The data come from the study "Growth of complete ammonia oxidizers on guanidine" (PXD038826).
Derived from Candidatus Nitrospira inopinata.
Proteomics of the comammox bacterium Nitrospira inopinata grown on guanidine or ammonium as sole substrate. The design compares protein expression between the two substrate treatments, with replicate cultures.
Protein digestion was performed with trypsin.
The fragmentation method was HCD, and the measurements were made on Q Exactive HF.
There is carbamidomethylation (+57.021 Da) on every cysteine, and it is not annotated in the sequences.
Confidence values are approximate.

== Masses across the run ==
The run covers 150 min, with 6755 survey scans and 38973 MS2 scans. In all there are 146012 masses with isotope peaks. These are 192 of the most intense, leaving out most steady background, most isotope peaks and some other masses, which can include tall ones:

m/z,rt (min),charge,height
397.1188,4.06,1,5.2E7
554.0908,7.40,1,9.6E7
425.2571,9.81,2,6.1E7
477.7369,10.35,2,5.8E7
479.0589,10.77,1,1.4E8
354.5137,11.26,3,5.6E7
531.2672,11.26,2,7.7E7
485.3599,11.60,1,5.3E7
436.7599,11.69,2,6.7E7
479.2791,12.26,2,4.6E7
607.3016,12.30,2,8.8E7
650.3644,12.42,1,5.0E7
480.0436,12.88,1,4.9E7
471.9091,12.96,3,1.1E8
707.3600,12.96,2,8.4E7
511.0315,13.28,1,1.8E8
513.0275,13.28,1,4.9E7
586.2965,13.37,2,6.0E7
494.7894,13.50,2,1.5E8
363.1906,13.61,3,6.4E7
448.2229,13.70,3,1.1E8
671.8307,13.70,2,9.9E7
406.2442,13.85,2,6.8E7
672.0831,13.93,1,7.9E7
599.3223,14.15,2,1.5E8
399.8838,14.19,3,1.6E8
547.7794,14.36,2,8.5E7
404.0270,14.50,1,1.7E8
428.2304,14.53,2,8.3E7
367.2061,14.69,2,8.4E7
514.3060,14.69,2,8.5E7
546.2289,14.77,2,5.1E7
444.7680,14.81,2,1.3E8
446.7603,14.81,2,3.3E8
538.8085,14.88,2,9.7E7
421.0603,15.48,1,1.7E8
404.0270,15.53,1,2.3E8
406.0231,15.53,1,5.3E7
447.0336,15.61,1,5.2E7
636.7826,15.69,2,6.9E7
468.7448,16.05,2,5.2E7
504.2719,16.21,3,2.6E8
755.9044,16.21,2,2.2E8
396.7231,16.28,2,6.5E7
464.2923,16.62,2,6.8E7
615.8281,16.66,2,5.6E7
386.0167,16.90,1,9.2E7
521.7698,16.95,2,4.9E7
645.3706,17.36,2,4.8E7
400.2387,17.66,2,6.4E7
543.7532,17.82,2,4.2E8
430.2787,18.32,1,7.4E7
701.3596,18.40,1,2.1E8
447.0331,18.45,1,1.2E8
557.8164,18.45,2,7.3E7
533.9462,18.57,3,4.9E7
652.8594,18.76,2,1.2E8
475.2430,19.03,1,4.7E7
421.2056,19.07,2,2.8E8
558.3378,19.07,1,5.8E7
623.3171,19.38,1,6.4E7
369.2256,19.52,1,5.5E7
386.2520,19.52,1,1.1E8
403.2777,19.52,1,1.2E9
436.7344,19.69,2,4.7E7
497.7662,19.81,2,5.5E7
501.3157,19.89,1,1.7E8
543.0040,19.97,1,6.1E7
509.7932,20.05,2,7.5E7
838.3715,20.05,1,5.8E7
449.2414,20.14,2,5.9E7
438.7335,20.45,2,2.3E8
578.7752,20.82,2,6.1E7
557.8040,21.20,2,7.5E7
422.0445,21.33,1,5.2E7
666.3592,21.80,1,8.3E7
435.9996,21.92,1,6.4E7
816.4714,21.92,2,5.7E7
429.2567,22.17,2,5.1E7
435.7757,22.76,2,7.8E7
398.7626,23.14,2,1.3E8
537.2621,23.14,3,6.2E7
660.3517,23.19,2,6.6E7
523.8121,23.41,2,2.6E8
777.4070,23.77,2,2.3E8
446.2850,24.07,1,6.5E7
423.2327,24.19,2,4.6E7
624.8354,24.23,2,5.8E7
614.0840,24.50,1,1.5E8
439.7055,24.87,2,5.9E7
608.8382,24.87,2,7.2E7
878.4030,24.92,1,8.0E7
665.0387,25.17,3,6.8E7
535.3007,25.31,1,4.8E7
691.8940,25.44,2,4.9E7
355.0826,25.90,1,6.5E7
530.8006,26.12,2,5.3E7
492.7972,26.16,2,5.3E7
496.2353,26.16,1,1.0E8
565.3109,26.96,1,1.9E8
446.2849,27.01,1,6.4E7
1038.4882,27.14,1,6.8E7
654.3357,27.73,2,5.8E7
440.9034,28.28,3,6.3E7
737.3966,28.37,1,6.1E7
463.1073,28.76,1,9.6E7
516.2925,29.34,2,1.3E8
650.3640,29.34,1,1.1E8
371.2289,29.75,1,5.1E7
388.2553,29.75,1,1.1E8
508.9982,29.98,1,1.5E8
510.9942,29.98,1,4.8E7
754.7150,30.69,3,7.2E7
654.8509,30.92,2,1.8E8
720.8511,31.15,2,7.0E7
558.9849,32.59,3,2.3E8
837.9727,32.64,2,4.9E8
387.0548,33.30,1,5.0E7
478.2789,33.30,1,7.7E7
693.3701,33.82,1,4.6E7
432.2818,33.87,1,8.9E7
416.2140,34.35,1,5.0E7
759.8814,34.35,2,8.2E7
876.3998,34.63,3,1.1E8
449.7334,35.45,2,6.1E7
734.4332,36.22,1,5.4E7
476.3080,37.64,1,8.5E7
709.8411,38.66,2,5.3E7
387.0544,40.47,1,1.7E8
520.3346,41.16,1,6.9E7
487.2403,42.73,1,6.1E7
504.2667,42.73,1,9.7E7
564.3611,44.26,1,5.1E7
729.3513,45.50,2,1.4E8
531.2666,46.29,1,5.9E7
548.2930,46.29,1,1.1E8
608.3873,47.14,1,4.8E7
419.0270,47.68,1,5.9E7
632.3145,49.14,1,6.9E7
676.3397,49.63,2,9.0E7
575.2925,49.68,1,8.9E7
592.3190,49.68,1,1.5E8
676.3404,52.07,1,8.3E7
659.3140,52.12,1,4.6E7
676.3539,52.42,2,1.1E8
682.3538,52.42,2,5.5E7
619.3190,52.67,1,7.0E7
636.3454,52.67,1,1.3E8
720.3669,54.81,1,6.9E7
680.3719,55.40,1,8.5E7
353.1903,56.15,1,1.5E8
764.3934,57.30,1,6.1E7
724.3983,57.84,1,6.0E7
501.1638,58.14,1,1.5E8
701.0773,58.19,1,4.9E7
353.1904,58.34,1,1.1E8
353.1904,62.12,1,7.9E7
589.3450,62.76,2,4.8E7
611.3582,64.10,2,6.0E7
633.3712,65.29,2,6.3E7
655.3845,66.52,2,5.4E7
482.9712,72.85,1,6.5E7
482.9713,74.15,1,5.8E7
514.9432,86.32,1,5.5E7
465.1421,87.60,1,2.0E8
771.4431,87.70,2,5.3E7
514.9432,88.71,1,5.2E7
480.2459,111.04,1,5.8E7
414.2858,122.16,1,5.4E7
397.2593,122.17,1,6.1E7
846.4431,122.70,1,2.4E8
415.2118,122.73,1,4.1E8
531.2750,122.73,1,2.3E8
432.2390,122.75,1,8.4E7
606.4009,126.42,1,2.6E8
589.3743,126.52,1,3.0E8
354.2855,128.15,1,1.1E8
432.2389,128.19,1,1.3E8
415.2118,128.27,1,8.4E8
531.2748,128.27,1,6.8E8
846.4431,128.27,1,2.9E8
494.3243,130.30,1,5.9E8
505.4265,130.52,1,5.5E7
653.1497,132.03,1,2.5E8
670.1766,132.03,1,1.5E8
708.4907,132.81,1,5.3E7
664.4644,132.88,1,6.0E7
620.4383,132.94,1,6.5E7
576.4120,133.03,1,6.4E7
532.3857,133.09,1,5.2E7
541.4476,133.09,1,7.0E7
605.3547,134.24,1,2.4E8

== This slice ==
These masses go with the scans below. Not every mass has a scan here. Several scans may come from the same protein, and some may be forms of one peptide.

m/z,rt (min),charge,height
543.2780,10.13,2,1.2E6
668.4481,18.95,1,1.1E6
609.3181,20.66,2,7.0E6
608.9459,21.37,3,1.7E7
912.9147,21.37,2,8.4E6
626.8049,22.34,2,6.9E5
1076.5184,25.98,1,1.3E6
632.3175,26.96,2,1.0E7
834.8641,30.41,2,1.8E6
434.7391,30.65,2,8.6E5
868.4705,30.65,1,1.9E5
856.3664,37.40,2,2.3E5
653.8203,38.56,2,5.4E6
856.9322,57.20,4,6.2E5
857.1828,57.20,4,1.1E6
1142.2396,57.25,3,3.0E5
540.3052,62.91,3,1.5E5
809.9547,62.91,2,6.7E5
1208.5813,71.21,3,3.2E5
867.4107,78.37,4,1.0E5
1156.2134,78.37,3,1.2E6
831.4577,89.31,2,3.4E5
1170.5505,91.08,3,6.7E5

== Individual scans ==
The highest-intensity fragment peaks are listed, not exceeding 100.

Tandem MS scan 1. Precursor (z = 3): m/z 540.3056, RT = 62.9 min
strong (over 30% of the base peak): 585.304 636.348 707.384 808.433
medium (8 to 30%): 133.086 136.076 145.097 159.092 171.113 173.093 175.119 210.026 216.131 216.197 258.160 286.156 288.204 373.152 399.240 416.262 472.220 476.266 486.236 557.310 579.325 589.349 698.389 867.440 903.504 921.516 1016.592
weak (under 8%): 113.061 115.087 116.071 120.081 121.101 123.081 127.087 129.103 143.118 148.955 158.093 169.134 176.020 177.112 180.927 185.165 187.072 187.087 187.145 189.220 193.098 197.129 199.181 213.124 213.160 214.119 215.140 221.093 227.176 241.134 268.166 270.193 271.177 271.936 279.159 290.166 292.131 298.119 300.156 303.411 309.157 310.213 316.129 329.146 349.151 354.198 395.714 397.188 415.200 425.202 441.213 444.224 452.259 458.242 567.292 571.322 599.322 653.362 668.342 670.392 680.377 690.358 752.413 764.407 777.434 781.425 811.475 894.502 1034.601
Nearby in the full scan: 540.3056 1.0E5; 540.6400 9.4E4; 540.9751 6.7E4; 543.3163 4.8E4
Fragment ions: 136.076 imm(Y), 143.118 a2, 145.097 TA-CO internal, 158.093 y1-NH3, 159.092 imm(W), 171.113 b2, 173.093 TA internal, 175.119 y1, 185.165 VL-CO internal, 187.072 GE internal, 187.145 LT-CO internal, 193.098 GY-CO internal, 197.129 LT-H2O internal, 199.181 LL-CO internal, 213.160 VL internal, 215.140 LT internal, 221.093 GY internal, 227.176 LL internal, 258.160 WV-CO internal, 270.193 y2-H2O, 271.177 y2-NH3, 286.156 WV internal, 288.204 y2, 290.166 y4 2+, 292.131 YQ internal, 298.119 EW-H2O internal, 300.156 b3, 316.129 EW internal, 349.151 GYQ internal, 354.198 y6 2+, 373.152 GEW internal, 395.714 y7-H2O 2+, 397.188 EWV-H2O internal, 399.240 y3-NH3, 415.200 EWV internal, 416.262 y3, 452.259 y8-H2O 2+, 458.242 a4, 472.220 GEWV internal, 486.236 b4, 557.310 a5, 567.292 b5-H2O, 579.325 y4, 585.304 b5, 636.348 y5, 670.392 a6, 680.377 b6-H2O, 690.358 y6-NH3, 698.389 b6, 707.384 y6, 808.433 y7, 811.475 b7, 894.502 b8-H2O, 903.504 y8-H2O, 921.516 y8, 1016.592 y9-H2O, 1034.601 y9
Plausible peptides: {"IGEWVLLTAGYQLR": 0.99}
Protein: Putative Vitamin B12 transporter BtuB (NITINOP_2550, A0A0S4L0I7, Candidatus Nitrospira)

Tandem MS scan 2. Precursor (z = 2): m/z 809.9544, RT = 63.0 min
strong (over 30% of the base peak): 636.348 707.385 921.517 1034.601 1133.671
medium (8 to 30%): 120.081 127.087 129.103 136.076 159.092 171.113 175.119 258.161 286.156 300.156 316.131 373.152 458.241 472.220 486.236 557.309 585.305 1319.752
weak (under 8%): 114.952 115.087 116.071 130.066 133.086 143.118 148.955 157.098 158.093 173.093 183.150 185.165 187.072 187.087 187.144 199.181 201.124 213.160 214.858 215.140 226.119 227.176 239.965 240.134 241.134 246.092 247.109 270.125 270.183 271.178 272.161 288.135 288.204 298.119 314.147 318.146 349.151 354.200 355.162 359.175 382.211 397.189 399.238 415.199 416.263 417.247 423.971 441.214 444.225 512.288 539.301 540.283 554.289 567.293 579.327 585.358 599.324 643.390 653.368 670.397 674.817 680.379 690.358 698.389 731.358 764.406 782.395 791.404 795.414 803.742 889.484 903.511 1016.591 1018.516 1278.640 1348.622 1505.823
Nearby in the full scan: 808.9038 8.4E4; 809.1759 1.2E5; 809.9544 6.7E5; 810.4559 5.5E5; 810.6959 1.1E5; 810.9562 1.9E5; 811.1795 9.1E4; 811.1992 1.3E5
The same neutral mass as scan 1, in a different charge state and at about the same time. The peaks in common include that scan's y1, y2, y3, y4, y5, y6, y8 and y9.
Fragment ions: 136.076 imm(Y), 143.118 a2, 158.093 y1-NH3, 159.092 imm(W), 171.113 b2, 173.093 TA internal, 175.119 y1, 185.165 VL-CO internal, 187.072 GE internal, 187.144 LT-CO internal, 199.181 LL-CO internal, 213.160 VL internal, 215.140 LT internal, 227.176 LL internal, 258.161 WV-CO internal, 271.178 y2-NH3, 272.161 a3, 286.156 WV internal, 288.135 EW-CO internal, 288.204 y2, 298.119 EW-H2O internal, 300.156 b3, 316.131 EW internal, 349.151 GYQ internal, 373.152 GEW internal, 397.189 EWV-H2O internal, 399.238 y3-NH3, 415.199 EWV internal, 416.263 y3, 458.241 a4, 472.220 GEWV internal, 486.236 b4, 557.309 a5, 567.293 b5-H2O, 579.327 y4, 585.305 b5, 636.348 y5, 670.397 a6, 680.379 b6-H2O, 690.358 y6-NH3, 698.389 b6, 707.385 y6, 791.404 y7-NH3, 903.511 y8-H2O, 921.517 y8, 1016.591 y9-H2O, 1034.601 y9, 1133.671 y10, 1319.752 y11, 1505.823 y13
Plausible peptides: {"IGEWVLLTAGYQLR": 0.99}
Protein: Putative Vitamin B12 transporter BtuB (NITINOP_2550, A0A0S4L0I7, Candidatus Nitrospira)

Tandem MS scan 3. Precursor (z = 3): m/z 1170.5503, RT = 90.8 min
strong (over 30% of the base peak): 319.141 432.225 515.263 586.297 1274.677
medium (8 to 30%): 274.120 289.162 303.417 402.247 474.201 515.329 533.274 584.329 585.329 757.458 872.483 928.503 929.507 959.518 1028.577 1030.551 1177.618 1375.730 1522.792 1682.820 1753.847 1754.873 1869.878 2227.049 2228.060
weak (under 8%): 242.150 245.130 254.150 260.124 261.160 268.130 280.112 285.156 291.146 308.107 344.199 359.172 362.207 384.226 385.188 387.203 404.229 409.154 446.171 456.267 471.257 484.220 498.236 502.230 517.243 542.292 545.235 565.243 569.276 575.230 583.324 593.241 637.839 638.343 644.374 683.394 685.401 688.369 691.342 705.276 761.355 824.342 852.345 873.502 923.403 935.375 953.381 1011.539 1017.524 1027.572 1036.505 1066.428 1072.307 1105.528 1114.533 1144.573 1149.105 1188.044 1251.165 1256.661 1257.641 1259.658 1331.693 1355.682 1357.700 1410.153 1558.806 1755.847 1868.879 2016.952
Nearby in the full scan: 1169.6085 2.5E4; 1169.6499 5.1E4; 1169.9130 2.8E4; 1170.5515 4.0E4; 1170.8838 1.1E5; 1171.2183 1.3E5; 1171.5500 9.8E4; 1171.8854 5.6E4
Fragment ions: 245.130 FP internal, 260.124 TAS internal, 261.160 FI internal, 280.112 CF-CO internal, 289.162 y2, 291.146 a2, 308.107 CF internal, 319.141 b2, 344.199 FIT-H2O internal, 359.172 FPN internal, 362.207 FIT internal, 402.247 y3, 404.229 a3, 409.154 CFT internal, 432.225 b3, 446.171 PTSC internal, 471.257 y8-H2O 2+, 474.201 PNFD internal, 515.263 b4-H2O, 515.329 y4, 533.274 b4, 545.235 PNFDA internal, 586.297 b5-H2O, 593.241 PTSCF internal, 637.839 y11 2+, 638.343 y11 2+ iso1, 644.374 y5, 688.369 y12 2+, 691.342 b6, 757.458 y6, 872.483 y7, 959.518 y8, 1030.551 y9, 1105.528 y19-NH3 2+, 1177.618 y10, 1256.661 y11-H2O, 1257.641 y11-NH3, 1274.677 y11, 1357.700 y12-H2O, 1375.730 y12, 1410.153 y24 2+, 1522.792 y13, 1682.820 y14, 1753.847 y15, 1868.879 y16, 1869.878 y16 iso1, 2227.049 y19, 2228.060 y19 iso1
Plausible peptides: {"(carb)-QFITASPTSCFPNFDACFTPFASDLEILNR": 0.90}
Protein: Putative Vitamin B12 transporter BtuB (NITINOP_2550, A0A0S4L0I7, Candidatus Nitrospira)

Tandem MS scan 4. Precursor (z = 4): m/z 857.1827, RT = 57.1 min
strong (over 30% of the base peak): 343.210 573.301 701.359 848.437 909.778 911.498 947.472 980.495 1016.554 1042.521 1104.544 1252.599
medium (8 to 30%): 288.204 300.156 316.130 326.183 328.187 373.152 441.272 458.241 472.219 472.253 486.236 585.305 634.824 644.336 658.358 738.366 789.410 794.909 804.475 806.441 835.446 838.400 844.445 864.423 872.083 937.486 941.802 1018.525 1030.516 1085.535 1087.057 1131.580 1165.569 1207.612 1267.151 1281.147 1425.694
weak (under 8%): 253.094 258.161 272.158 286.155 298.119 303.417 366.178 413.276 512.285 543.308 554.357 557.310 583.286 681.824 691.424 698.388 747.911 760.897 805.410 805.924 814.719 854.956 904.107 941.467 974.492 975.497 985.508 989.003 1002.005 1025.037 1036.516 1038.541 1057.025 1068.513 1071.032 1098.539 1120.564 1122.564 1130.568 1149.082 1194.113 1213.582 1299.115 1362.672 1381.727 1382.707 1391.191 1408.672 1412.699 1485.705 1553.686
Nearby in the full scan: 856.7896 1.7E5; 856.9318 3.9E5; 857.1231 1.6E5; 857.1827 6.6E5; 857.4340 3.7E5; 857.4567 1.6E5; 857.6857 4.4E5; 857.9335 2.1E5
Fragment ions: 258.161 WV-CO internal, 272.158 a3, 286.155 WV internal, 298.119 EW-H2O internal, 300.156 b3, 316.130 EW internal, 326.183 y3-NH3, 343.210 y3, 373.152 GEW internal, 458.241 a4, 472.219 GEWV internal, 472.253 y4, 486.236 b4, 554.357 QLRR internal, 557.310 a5, 573.301 y5, 583.286 y11 2+, 585.305 b5, 644.336 y6, 698.388 b6, 701.359 y7, 805.410 b22 3+, 814.719 y22 3+, 838.400 y23 3+, 864.423 y8, 872.083 y24 3+, 909.778 y25 3+, 947.472 y26 3+, 980.495 y27 3+, 1042.521 y28 3+, 1068.513 y10, 1085.535 y29 3+, 1087.057 b19 2+, 1104.544 y30 3+, 1130.568 b20 2+, 1165.569 y11, 1207.612 b22 2+, 1252.599 y12, 1281.147 b23 2+, 1299.115 y24-NH3 2+, 1362.672 b24 2+, 1391.191 b25 2+, 1553.686 y15
Plausible peptides: {"IGEWVLLTAGYQLRRDEGDSPGFYGATEPAR isolated at M+1": 0.99}
Protein: Putative Vitamin B12 transporter BtuB (NITINOP_2550, A0A0S4L0I7, Candidatus Nitrospira)

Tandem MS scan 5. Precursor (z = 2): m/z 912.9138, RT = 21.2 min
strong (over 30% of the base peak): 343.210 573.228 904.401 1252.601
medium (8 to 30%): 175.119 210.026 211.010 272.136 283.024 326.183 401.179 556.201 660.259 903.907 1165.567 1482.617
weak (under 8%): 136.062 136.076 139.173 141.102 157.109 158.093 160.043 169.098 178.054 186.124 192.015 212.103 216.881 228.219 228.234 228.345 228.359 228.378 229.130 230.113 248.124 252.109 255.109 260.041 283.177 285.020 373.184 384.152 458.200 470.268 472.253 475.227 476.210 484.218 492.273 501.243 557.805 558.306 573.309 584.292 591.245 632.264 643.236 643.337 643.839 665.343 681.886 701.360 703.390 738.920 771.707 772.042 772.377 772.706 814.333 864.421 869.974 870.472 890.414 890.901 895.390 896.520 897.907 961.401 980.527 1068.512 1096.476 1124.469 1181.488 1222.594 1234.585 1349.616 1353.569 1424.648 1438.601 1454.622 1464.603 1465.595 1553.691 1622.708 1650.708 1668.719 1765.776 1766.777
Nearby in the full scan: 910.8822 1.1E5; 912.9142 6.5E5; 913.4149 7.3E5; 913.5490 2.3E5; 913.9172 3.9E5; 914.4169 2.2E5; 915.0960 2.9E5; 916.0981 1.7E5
Fragment ions: 136.076 imm(Y), 141.102 PA-CO internal, 157.109 y1-H2O, 158.093 y1-NH3, 169.098 PA internal, 175.119 y1, 212.103 GAT-H2O internal, 229.130 y2-NH3, 230.113 GAT internal, 255.109 b2-NH3, 272.136 b2, 326.183 y3-NH3, 343.210 y3, 373.184 a3, 384.152 b3-NH3, 401.179 b3, 458.200 b4, 472.253 y4, 556.201 b5-NH3, 573.228 b5, 591.245 b11 2+, 632.264 a6, 643.236 b6-NH3, 660.259 b6, 701.360 y7, 814.333 b8, 864.421 y8, 903.907 prec-H2O 2+, 904.401 prec-NH3 2+, 961.401 b9, 1068.512 y10, 1096.476 a10, 1124.469 b10, 1165.567 y11, 1181.488 b11, 1234.585 y12-H2O, 1252.601 y12, 1349.616 y13-H2O, 1353.569 b13, 1424.648 y14, 1454.622 a14, 1464.603 b14-H2O, 1465.595 b14-NH3, 1482.617 b14, 1553.691 y15, 1622.708 a16, 1650.708 b16, 1668.719 y16
Plausible peptides: {"RDEGDSPGFYGATEPAR": 0.99}
Protein: Putative Vitamin B12 transporter BtuB (NITINOP_2550, A0A0S4L0I7, Candidatus Nitrospira)

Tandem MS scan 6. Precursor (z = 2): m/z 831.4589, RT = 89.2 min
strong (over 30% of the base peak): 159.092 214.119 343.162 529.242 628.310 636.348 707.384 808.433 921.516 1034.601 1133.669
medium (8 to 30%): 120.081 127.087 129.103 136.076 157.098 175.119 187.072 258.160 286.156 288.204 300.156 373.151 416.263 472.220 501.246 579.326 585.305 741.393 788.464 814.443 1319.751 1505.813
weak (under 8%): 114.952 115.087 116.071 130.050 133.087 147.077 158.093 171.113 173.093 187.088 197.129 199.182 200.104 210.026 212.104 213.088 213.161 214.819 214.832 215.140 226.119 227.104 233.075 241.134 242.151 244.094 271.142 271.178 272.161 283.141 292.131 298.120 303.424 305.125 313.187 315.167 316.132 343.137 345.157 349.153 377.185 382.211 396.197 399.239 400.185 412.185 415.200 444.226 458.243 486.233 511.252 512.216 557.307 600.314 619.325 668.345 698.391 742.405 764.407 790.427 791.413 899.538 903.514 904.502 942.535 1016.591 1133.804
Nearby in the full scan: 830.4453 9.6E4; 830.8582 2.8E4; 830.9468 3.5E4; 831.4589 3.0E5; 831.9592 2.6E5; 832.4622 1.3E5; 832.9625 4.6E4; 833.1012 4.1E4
Relative to scan 1, the neutral mass is about 43.01 Da heavier. Shared peaks include scan 1's y2, y3, y4, y5, y6, y7, y8 and y9. Shifted by that mass: scan 1's b2 to 214.119, b3 to 343.162, b4 to 529.242, b5 to 628.310, b6 to 741.393.
Fragment ions: 129.103 a1, 136.076 imm(Y), 157.098 b1, 158.093 y1-NH3, 159.092 imm(W), 173.093 TA internal, 175.119 y1, 187.072 GE internal, 197.129 LT-H2O internal, 213.161 VL internal, 214.119 b2, 215.140 LT internal, 242.151 QL internal, 258.160 WV-CO internal, 271.178 y2-NH3, 286.156 WV internal, 288.204 y2, 292.131 YQ internal, 298.120 EW-H2O internal, 315.167 a3, 316.132 EW internal, 343.162 b3, 349.153 GYQ internal, 373.151 GEW internal, 399.239 y3-NH3, 415.200 EWV internal, 416.263 y3, 472.220 GEWV internal, 501.246 a4, 529.242 b4, 579.326 y4, 600.314 a5, 619.325 y5-NH3, 628.310 b5, 636.348 y5, 707.384 y6, 741.393 b6, 790.427 y7-H2O, 791.413 y7-NH3, 808.433 y7, 903.514 y8-H2O, 921.516 y8, 1016.591 y9-H2O, 1034.601 y9, 1133.669 y10, 1319.751 y11, 1505.813 y13
Plausible peptides: {"(carb)-IGEWVLLTAGYQLR": 0.90}
Protein: Putative Vitamin B12 transporter BtuB (NITINOP_2550, A0A0S4L0I7, Candidatus Nitrospira)

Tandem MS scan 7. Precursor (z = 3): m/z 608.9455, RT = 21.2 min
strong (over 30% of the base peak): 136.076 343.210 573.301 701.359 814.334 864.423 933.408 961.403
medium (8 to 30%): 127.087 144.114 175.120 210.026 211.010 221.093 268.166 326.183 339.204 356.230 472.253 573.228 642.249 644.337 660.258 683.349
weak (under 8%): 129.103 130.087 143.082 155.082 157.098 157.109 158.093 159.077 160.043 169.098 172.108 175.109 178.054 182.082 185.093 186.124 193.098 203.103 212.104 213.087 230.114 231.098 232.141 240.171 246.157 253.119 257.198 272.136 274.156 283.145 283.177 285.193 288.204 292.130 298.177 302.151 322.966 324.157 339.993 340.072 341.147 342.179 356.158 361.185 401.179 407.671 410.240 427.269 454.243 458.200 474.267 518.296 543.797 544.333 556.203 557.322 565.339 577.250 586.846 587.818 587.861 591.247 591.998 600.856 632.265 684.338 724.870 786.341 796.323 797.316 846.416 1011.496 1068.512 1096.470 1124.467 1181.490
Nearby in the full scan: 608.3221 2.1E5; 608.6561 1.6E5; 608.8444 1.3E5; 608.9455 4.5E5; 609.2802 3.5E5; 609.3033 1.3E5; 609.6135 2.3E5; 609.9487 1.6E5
The same neutral mass as scan 5, in a different charge state and at about the same time. Shared peaks include that scan's b11, b11 2+, y1, y3, y4, y7, y8 and y10.
Fragment ions: 127.087 PG-CO internal, 136.076 imm(Y), 155.082 PG internal, 157.098 SP-CO internal, 157.109 y1-H2O, 158.093 y1-NH3, 169.098 PA internal, 172.108 y3 2+, 175.120 y1, 185.093 SP internal, 203.103 TE-CO internal, 212.104 GAT-H2O internal, 213.087 TE-H2O internal, 221.093 b4-NH3 2+, 230.114 GAT internal, 231.098 TE internal, 246.157 y2, 272.136 b2, 292.130 YGA internal, 302.151 PGF internal, 326.183 y3-NH3, 342.179 y7-H2O 2+, 343.210 y3, 401.179 b3, 407.671 b8 2+, 454.243 y4-H2O, 458.200 b4, 472.253 y4, 556.203 b5-NH3, 573.228 b5, 573.301 y5, 591.247 b11 2+, 632.265 a6, 642.249 b6-H2O, 644.337 y6, 660.258 b6, 683.349 y7-H2O, 684.338 y7-NH3, 701.359 y7, 786.341 a8, 796.323 b8-H2O, 797.316 b8-NH3, 814.334 b8, 846.416 y8-H2O, 864.423 y8, 933.408 a9, 961.403 b9, 1011.496 y9, 1068.512 y10, 1096.470 a10, 1124.467 b10, 1181.490 b11
Plausible peptides: {"RDEGDSPGFYGATEPAR": 0.99}
Protein: Putative Vitamin B12 transporter BtuB (NITINOP_2550, A0A0S4L0I7, Candidatus Nitrospira)

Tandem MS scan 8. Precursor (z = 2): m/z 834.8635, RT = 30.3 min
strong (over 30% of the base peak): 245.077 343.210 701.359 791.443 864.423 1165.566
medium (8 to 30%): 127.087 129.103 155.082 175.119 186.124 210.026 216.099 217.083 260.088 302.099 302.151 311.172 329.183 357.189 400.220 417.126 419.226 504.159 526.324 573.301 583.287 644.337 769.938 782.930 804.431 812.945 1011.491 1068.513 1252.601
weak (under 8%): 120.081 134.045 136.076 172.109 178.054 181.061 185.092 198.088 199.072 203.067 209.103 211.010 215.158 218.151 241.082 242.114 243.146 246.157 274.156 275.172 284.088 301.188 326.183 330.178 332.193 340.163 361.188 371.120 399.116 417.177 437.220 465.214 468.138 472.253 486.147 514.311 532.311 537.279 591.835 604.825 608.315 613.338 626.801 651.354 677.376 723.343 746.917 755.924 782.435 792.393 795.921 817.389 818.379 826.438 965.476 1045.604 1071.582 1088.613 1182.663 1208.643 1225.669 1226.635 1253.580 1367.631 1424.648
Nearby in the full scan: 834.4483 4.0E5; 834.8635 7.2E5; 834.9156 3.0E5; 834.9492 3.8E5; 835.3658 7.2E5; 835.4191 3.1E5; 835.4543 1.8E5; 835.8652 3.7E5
Against scan 5, this peptide measures about 156.10 Da lighter. The peaks in common include that scan's y3, y4, y7, y8, y10, y11, y12 and y14. Shifted by that mass: scan 5's b3 to 245.077 (b2 here), b4 to 302.099 (b3 here), b5 to 417.126 (b4 here), b6 to 504.159 (b5 here).
Fragment ions: 120.081 imm(F), 127.087 PG-CO internal, 136.076 imm(Y), 155.082 PG internal, 175.119 y1, 185.092 SP internal, 203.067 DS internal, 217.083 a2, 242.114 SPG internal, 245.077 b2, 246.157 y2, 260.088 GDS internal, 284.088 b3-H2O, 302.099 b3, 302.151 PGF internal, 326.183 y3-NH3, 343.210 y3, 399.116 b4-H2O, 417.126 b4, 465.214 PGFY internal, 472.253 y4, 486.147 b5-H2O, 504.159 b5, 573.301 y5, 583.287 y11 2+, 626.801 y12 2+, 644.337 y6, 701.359 y7, 864.423 y8, 1011.491 y9, 1068.513 y10, 1165.566 y11, 1252.601 y12, 1367.631 y13, 1424.648 y14
Plausible peptides: {"DEGDSPGFYGATEPAR": 0.99}
Protein: Putative Vitamin B12 transporter BtuB (NITINOP_2550, A0A0S4L0I7, Candidatus Nitrospira)

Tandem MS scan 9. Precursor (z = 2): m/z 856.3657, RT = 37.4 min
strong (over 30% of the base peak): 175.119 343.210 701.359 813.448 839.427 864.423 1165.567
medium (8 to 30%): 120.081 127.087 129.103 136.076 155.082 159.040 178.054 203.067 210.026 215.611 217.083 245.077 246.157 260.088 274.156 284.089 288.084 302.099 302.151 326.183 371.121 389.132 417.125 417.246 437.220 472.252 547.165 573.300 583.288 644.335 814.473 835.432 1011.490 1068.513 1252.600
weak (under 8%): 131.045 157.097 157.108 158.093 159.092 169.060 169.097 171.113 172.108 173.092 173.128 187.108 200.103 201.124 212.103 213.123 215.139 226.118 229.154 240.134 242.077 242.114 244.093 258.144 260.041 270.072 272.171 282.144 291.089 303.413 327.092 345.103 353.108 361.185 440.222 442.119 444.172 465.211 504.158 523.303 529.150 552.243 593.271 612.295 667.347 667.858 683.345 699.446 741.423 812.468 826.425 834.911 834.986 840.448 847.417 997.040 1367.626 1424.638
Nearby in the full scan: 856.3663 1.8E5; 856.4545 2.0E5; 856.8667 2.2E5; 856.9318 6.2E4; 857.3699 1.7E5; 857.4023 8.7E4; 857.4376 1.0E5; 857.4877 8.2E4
Relative to scan 8, this peptide measures about 43.00 Da heavier. Recurring here: that scan's y8, y9, y10, y11, y11 2+, y12, y13 and y14. Shifted by that mass: scan 8's b2 to 288.084, b3 to 345.103, b5 to 547.165.
Fragment ions: 120.081 imm(F), 127.087 PG-CO internal, 131.045 a1, 136.076 imm(Y), 155.082 PG internal, 157.108 y1-H2O, 158.093 y1-NH3, 159.040 b1, 169.097 PA internal, 173.092 AT internal, 175.119 y1, 203.067 DS internal, 242.114 SPG internal, 246.157 y2, 260.088 a2, 270.072 b2-H2O, 284.089 EGD-H2O internal, 288.084 b2, 302.099 EGD internal, 302.151 PGF internal, 326.183 y3-NH3, 327.092 b3-H2O, 343.210 y3, 345.103 b3, 389.132 EGDS internal, 442.119 b4-H2O, 465.211 PGFY internal, 472.252 y4, 529.150 b5-H2O, 547.165 b5, 573.300 y5, 583.288 y11 2+, 593.271 PGFYGA internal, 644.335 y6, 683.345 y7-H2O, 701.359 y7, 864.423 y8, 1011.490 y9, 1068.513 y10, 1165.567 y11, 1252.600 y12, 1367.626 y13, 1424.638 y14
Plausible peptides: {"(carb)-DEGDSPGFYGATEPAR": 0.80}
Protein: Putative Vitamin B12 transporter BtuB (NITINOP_2550, A0A0S4L0I7, Candidatus Nitrospira), if the peptide is right

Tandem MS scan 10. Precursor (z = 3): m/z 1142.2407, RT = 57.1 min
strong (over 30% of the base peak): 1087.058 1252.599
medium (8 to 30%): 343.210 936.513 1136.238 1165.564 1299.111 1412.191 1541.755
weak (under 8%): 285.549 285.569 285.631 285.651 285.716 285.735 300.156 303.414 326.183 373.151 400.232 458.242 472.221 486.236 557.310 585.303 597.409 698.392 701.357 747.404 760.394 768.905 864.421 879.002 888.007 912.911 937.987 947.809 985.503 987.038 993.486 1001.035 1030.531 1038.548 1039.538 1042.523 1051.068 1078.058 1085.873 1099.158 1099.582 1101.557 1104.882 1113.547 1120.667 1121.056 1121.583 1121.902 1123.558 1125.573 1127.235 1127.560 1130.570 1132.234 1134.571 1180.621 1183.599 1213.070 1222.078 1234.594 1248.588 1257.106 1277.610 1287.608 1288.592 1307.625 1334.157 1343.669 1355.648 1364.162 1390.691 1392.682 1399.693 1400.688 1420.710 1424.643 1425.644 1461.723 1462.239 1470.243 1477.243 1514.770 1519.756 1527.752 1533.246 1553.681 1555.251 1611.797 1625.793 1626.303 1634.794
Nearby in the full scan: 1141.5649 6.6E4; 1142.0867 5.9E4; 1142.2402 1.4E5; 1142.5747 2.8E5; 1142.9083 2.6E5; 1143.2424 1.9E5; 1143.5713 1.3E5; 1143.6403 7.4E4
Against scan 7, the neutral mass is about 1599.89 Da heavier. Shared peaks include scan 7's y3, y7 and y8.
Fragment ions: 300.156 b3, 326.183 y3-NH3, 343.210 y3, 373.151 GEW internal, 458.242 a4, 472.221 GEWV internal, 486.236 b4, 557.310 a5, 585.303 b5, 698.392 b6, 701.357 y7, 864.421 y8, 879.002 b15 2+, 912.911 y17 2+, 936.513 b16 2+, 993.486 y9-H2O, 1001.035 b17 2+, 1042.523 y28 3+, 1078.058 b19-H2O 2+, 1087.058 b19 2+, 1121.583 b20-H2O 2+, 1130.570 b20 2+, 1136.238 prec-H2O 3+, 1165.564 y11, 1213.070 y22-NH3 2+, 1234.594 y12-H2O, 1248.588 y23-NH3 2+, 1252.599 y12, 1257.106 y23 2+, 1299.111 y24-NH3 2+, 1307.625 y24 2+, 1355.648 y25-NH3 2+, 1364.162 y25 2+, 1412.191 y26-NH3 2+, 1420.710 y26 2+, 1424.643 y14, 1425.644 y14 iso1, 1461.723 y27-NH3 2+, 1470.243 y27 2+, 1477.243 b27 2+, 1533.246 b28-NH3 2+, 1541.755 b28 2+, 1553.681 y15, 1625.793 b30 2+, 1626.303 b30 2+ iso1
Plausible peptides: {"IGEWVLLTAGYQLRRDEGDSPGFYGATEPAR": 0.99}
Protein: Putative Vitamin B12 transporter BtuB (NITINOP_2550, A0A0S4L0I7, Candidatus Nitrospira)

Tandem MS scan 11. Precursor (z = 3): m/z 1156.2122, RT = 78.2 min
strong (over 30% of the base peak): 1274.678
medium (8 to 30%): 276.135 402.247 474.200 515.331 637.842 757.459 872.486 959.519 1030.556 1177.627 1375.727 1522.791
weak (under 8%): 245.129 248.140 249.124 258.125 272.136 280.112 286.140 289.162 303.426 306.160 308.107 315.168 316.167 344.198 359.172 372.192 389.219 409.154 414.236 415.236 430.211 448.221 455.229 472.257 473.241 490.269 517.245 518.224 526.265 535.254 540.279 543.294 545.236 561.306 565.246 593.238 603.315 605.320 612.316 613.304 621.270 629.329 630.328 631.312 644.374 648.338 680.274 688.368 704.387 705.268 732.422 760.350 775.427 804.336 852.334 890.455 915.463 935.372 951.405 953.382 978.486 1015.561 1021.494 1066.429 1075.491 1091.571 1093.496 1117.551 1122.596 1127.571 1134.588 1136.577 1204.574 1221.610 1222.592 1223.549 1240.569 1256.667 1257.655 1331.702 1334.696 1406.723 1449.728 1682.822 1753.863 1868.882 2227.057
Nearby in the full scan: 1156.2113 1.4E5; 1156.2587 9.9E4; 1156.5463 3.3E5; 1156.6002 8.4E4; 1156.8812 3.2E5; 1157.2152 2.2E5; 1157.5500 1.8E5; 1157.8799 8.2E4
Against scan 3, this peptide measures about 43.01 Da lighter. The peaks in common include that scan's y11 2+, y12, y12 2+, y13, y14, y15, y16 and y19. Moved by the same mass: that scan's b3 to 389.219, b4 to 490.269, b6 to 648.338.
Fragment ions: 245.129 FP internal, 248.140 a2, 249.124 FT internal, 258.125 b2-H2O, 272.136 y2-NH3, 276.135 b2, 280.112 CF-CO internal, 286.140 SPT internal, 289.162 y2, 308.107 CF internal, 316.167 PFA internal, 359.172 FPN internal, 372.192 b3-NH3, 389.219 b3, 402.247 y3, 409.154 CFT internal, 472.257 b4-H2O, 473.241 b4-NH3, 474.200 PNFD internal, 490.269 b4, 515.331 y4, 518.224 PFASD internal, 543.294 b5-H2O, 545.236 PNFDA internal, 561.306 b5, 593.238 PTSCF internal, 629.329 y11-NH3 2+, 630.328 b6-H2O, 631.312 b6-NH3, 637.842 y11 2+, 644.374 y5, 648.338 b6, 688.368 y12 2+, 705.268 PNFDAC internal, 757.459 y6, 872.486 y7, 915.463 b9-H2O, 959.519 y8, 1030.556 y9, 1075.491 b10-H2O, 1093.496 b10, 1177.627 y10, 1223.549 b11-NH3, 1240.569 b11, 1256.667 y11-H2O, 1257.655 y11-NH3, 1274.678 y11, 1375.727 y12, 1522.791 y13, 1682.822 y14, 1753.863 y15, 1868.882 y16, 2227.057 y19
Plausible peptides: {"QFITASPTSCFPNFDACFTPFASDLEILNR": 0.99}
Protein: Putative Vitamin B12 transporter BtuB (NITINOP_2550, A0A0S4L0I7, Candidatus Nitrospira)

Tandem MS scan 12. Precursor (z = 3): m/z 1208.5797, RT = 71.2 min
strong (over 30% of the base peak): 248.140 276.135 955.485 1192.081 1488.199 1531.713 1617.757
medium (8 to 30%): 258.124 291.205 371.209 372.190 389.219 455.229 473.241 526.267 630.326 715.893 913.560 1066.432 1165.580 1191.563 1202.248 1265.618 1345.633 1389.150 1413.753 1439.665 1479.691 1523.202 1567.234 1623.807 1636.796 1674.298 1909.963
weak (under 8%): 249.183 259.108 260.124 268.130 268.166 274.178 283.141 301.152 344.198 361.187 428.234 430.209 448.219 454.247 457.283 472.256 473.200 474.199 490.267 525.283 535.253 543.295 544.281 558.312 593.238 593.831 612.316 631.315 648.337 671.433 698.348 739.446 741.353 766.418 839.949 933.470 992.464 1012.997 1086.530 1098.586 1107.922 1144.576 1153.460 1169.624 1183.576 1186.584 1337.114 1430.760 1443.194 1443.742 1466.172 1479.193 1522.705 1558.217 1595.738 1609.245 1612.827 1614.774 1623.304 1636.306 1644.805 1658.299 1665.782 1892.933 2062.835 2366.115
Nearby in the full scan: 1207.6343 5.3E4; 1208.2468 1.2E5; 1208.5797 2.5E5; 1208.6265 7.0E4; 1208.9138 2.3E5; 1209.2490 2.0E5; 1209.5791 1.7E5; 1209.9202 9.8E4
Fragment ions: 248.140 a2, 258.124 b2-H2O, 259.108 b2-NH3, 260.124 TAS internal, 276.135 b2, 371.209 b3-H2O, 372.190 b3-NH3, 389.219 b3, 428.234 y3-NH3, 457.283 y7 2+, 472.256 b4-H2O, 473.241 b4-NH3, 474.199 PNFD internal, 490.267 b4, 543.295 b5-H2O, 544.281 b5-NH3, 558.312 y9 2+, 593.238 PTSCF internal, 593.831 y10 2+, 630.326 b6-H2O, 631.315 b6-NH3, 648.337 b6, 671.433 y5, 715.893 y12 2+, 766.418 y13 2+, 839.949 y14 2+, 913.560 y7, 933.470 b9, 955.485 y16 2+, 1012.997 y17 2+, 1086.530 y18 2+, 1098.586 y9-NH3, 1169.624 y10-NH3, 1183.576 y20-NH3 2+, 1192.081 y20 2+, 1202.248 prec-H2O 3+, 1265.618 y21 2+, 1337.114 y22-NH3 2+, 1345.633 y22 2+, 1389.150 y23 2+, 1413.753 y12-NH3, 1439.665 y24 2+, 1479.193 y25-H2O 2+, 1479.691 y25-NH3 2+, 1488.199 y25 2+, 1522.705 y26-H2O 2+, 1523.202 y26-NH3 2+, 1531.713 y26 2+, 1558.217 y27-H2O 2+, 1567.234 y27 2+, 1609.245 y28-NH3 2+, 1617.757 y28 2+, 1665.782 y29-NH3 2+, 1674.298 y29 2+, 1892.933 y16-NH3, 1909.963 y16, 2366.115 y20-NH3
Plausible peptides: {"QFITASPTSCFPNFDACFTPFASDLEILNRR isolated at M+1": 0.99}
Protein: Putative Vitamin B12 transporter BtuB (NITINOP_2550, A0A0S4L0I7, Candidatus Nitrospira)

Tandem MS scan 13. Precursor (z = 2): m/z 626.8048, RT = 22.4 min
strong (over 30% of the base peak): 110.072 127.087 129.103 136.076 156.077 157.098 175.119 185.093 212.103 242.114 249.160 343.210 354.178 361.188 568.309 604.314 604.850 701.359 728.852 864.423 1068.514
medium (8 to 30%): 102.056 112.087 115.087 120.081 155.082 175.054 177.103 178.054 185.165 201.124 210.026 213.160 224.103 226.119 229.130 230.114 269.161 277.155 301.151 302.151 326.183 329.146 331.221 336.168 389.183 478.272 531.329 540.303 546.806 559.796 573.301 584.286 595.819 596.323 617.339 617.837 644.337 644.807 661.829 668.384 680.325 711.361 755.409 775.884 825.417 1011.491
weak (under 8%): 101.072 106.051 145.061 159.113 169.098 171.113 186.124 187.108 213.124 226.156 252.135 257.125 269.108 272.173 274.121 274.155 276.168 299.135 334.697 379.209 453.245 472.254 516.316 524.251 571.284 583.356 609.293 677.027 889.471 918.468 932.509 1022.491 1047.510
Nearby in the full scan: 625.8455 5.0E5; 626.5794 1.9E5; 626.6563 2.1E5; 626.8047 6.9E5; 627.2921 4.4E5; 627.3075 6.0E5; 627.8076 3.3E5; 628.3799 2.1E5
Compared with scan 8, the neutral mass is about 416.12 Da lighter. The peaks in common include scan 8's y3, y4, y5, y6, y7, y8, y9 and y10.
Fragment ions: 102.056 imm(E), 112.087 imm(R-NH3), 120.081 imm(F), 136.076 imm(Y), 157.098 a2, 175.119 y1, 185.093 b2, 212.103 GAT-H2O internal, 224.103 b3-H2O, 229.130 y2-NH3, 230.114 GAT internal, 242.114 b3, 302.151 PGF internal, 326.183 y3-NH3, 343.210 y3, 361.188 a4, 389.183 b4, 472.254 y4, 573.301 y5, 644.337 y6, 701.359 y7, 864.423 y8, 1011.491 y9, 1068.514 y10
Plausible peptides: {"SPGFYGATEPAR": 0.99}
Protein: Putative Vitamin B12 transporter BtuB (NITINOP_2550, A0A0S4L0I7, Candidatus Nitrospira)

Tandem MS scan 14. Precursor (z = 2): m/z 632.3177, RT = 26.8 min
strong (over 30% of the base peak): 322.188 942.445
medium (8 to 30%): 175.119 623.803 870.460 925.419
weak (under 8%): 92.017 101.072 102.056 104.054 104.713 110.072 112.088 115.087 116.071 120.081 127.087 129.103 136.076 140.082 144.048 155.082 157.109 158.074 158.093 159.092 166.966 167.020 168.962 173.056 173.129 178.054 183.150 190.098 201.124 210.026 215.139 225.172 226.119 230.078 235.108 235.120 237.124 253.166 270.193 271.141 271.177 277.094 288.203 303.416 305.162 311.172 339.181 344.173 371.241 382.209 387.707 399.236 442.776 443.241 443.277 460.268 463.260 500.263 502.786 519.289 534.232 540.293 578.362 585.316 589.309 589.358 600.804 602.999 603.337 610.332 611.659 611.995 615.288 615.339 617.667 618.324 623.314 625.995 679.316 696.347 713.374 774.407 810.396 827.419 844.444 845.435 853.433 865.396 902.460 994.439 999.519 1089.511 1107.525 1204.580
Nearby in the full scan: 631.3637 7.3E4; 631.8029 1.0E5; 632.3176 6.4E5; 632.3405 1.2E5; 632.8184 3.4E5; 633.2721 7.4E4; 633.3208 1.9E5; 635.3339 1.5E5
Fragment ions: 101.072 imm(Q), 102.056 imm(E), 112.088 imm(R-NH3), 120.081 imm(F), 157.109 y1-H2O, 158.093 y1-NH3, 159.092 imm(W), 175.119 y1, 230.078 ND internal, 253.166 b2-NH3, 270.193 b2, 305.162 y2-NH3, 322.188 y2, 371.241 a3, 382.209 b3-NH3, 399.236 b3, 534.232 y4-NH3, 585.316 b4, 623.314 prec-H2O 2+, 623.803 prec-NH3 2+, 679.316 y5, 696.347 b5-NH3, 713.374 b5, 810.396 b6-NH3, 827.419 b6, 865.396 y6, 925.419 b7-NH3, 942.445 b7, 994.439 y7, 1089.511 b8, 1107.525 y8
Plausible peptides: {"RLEWQNDFR": 0.99}
Protein: Putative Vitamin B12 transporter BtuB (NITINOP_2550, A0A0S4L0I7, Candidatus Nitrospira)

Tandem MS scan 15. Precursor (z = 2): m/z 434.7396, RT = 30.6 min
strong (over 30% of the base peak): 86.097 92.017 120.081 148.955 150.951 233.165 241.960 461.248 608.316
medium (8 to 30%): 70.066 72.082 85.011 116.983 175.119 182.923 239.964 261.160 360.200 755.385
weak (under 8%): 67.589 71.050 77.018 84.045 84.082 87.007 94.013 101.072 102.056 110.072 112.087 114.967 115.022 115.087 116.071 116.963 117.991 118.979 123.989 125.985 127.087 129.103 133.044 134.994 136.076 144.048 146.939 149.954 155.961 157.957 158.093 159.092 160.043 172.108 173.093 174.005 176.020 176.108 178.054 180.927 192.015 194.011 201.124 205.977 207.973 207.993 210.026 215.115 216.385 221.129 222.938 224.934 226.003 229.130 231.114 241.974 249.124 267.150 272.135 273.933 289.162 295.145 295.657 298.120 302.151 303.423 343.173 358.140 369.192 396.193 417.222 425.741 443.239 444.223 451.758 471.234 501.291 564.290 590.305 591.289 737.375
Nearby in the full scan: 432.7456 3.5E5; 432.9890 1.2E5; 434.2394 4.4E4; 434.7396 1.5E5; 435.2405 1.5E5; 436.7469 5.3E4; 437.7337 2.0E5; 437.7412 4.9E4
Fragment ions: 86.097 imm(L/I), 112.087 imm(R-NH3), 120.081 imm(F), 158.093 y1-NH3, 173.093 TA internal, 175.119 y1, 215.115 y2-NH3, 221.129 FT-CO internal, 231.114 FT-H2O internal, 233.165 a2, 249.124 FT internal, 261.160 b2, 267.150 FF-CO internal, 272.135 y3-NH3, 289.162 y3, 295.145 FF internal, 295.657 y6-H2O 2+, 343.173 y4-NH3, 360.200 y4, 369.192 y7-H2O 2+, 396.193 FFT internal, 443.239 y5-H2O, 444.223 y5-NH3, 461.248 y5, 590.305 y6-H2O, 591.289 y6-NH3, 608.316 y6, 737.375 y7-H2O, 755.385 y7
Plausible peptides: {"LFFTAGGR": 0.99}
Protein: Putative Vitamin B12 transporter BtuB (NITINOP_2550, A0A0S4L0I7, Candidatus Nitrospira)

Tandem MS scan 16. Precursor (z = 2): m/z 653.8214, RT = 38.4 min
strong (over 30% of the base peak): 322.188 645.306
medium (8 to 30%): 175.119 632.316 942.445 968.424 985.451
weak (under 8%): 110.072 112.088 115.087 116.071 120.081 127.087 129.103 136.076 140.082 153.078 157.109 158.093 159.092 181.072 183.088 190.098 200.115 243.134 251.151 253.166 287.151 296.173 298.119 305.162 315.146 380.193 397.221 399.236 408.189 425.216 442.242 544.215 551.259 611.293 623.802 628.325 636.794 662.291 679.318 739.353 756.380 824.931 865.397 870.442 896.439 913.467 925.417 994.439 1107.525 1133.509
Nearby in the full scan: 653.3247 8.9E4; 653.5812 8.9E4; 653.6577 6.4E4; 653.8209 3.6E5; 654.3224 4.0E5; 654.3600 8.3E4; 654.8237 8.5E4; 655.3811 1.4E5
Compared with scan 14, this peptide measures about 43.01 Da heavier. The peaks in common include scan 14's y1, y2, y5, y6, y7 and y8. Moved by the same mass: that scan's b3 to 442.242, b4 to 628.325, b5 to 756.380, b7 to 985.451.
Fragment ions: 112.088 imm(R-NH3), 120.081 imm(F), 157.109 y1-H2O, 158.093 y1-NH3, 159.092 imm(W), 175.119 y1, 200.115 b1, 243.134 LE internal, 287.151 WQ-CO internal, 296.173 b2-NH3, 305.162 y2-NH3, 315.146 WQ internal, 322.188 y2, 425.216 b3-NH3, 442.242 b3, 544.215 WQND internal, 551.259 y4, 611.293 b4-NH3, 628.325 b4, 645.306 prec-NH3 2+, 662.291 y5-NH3, 679.318 y5, 739.353 b5-NH3, 756.380 b5, 865.397 y6, 968.424 b7-NH3, 985.451 b7, 994.439 y7, 1107.525 y8
Plausible peptides: {"(carb)-RLEWQNDFR": 0.90}
Protein: Putative Vitamin B12 transporter BtuB (NITINOP_2550, A0A0S4L0I7, Candidatus Nitrospira)

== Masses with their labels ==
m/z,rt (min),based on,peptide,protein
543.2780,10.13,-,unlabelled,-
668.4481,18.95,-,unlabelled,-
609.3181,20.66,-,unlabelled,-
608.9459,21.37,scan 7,RDEGDSPGFYGATEPAR,Putative Vitamin B12 transporter BtuB (A0A0S4L0I7)
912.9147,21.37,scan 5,RDEGDSPGFYGATEPAR,Putative Vitamin B12 transporter BtuB (A0A0S4L0I7)
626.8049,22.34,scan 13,SPGFYGATEPAR,Putative Vitamin B12 transporter BtuB (A0A0S4L0I7)
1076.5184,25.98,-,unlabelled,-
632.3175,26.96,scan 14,RLEWQNDFR,Putative Vitamin B12 transporter BtuB (A0A0S4L0I7)
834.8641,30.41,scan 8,DEGDSPGFYGATEPAR,Putative Vitamin B12 transporter BtuB (A0A0S4L0I7)
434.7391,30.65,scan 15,LFFTAGGR,Putative Vitamin B12 transporter BtuB (A0A0S4L0I7)
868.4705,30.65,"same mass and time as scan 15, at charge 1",LFFTAGGR,Putative Vitamin B12 transporter BtuB (A0A0S4L0I7)
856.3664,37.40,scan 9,(carb)-DEGDSPGFYGATEPAR (uncertain),"Putative Vitamin B12 transporter BtuB (A0A0S4L0I7), if the peptide is right"
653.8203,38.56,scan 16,(carb)-RLEWQNDFR,Putative Vitamin B12 transporter BtuB (A0A0S4L0I7)
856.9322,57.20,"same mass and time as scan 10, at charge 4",IGEWVLLTAGYQLRRDEGDSPGFYGATEPAR,Putative Vitamin B12 transporter BtuB (A0A0S4L0I7)
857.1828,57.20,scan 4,IGEWVLLTAGYQLRRDEGDSPGFYGATEPAR isolated at M+1,Putative Vitamin B12 transporter BtuB (A0A0S4L0I7)
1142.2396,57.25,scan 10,IGEWVLLTAGYQLRRDEGDSPGFYGATEPAR,Putative Vitamin B12 transporter BtuB (A0A0S4L0I7)
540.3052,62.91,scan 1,IGEWVLLTAGYQLR,Putative Vitamin B12 transporter BtuB (A0A0S4L0I7)
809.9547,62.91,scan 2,IGEWVLLTAGYQLR,Putative Vitamin B12 transporter BtuB (A0A0S4L0I7)
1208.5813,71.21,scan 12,QFITASPTSCFPNFDACFTPFASDLEILNRR isolated at M+1,Putative Vitamin B12 transporter BtuB (A0A0S4L0I7)
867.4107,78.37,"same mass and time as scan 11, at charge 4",QFITASPTSCFPNFDACFTPFASDLEILNR,Putative Vitamin B12 transporter BtuB (A0A0S4L0I7)
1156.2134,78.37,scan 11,QFITASPTSCFPNFDACFTPFASDLEILNR,Putative Vitamin B12 transporter BtuB (A0A0S4L0I7)
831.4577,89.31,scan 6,(carb)-IGEWVLLTAGYQLR,Putative Vitamin B12 transporter BtuB (A0A0S4L0I7)
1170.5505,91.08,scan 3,(carb)-QFITASPTSCFPNFDACFTPFASDLEILNR,Putative Vitamin B12 transporter BtuB (A0A0S4L0I7)

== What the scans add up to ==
- Scans 1, 2, 3, 4, 5, 6, 7, 8, 10, 11, 12, 13, 14, 15 and 16: 9 peptides of Putative Vitamin B12 transporter BtuB (NITINOP_2550, A0A0S4L0I7, Candidatus Nitrospira). These scans cover residues 326-395 and 414-421 of its 680 residues. Scan 9 may belong here too.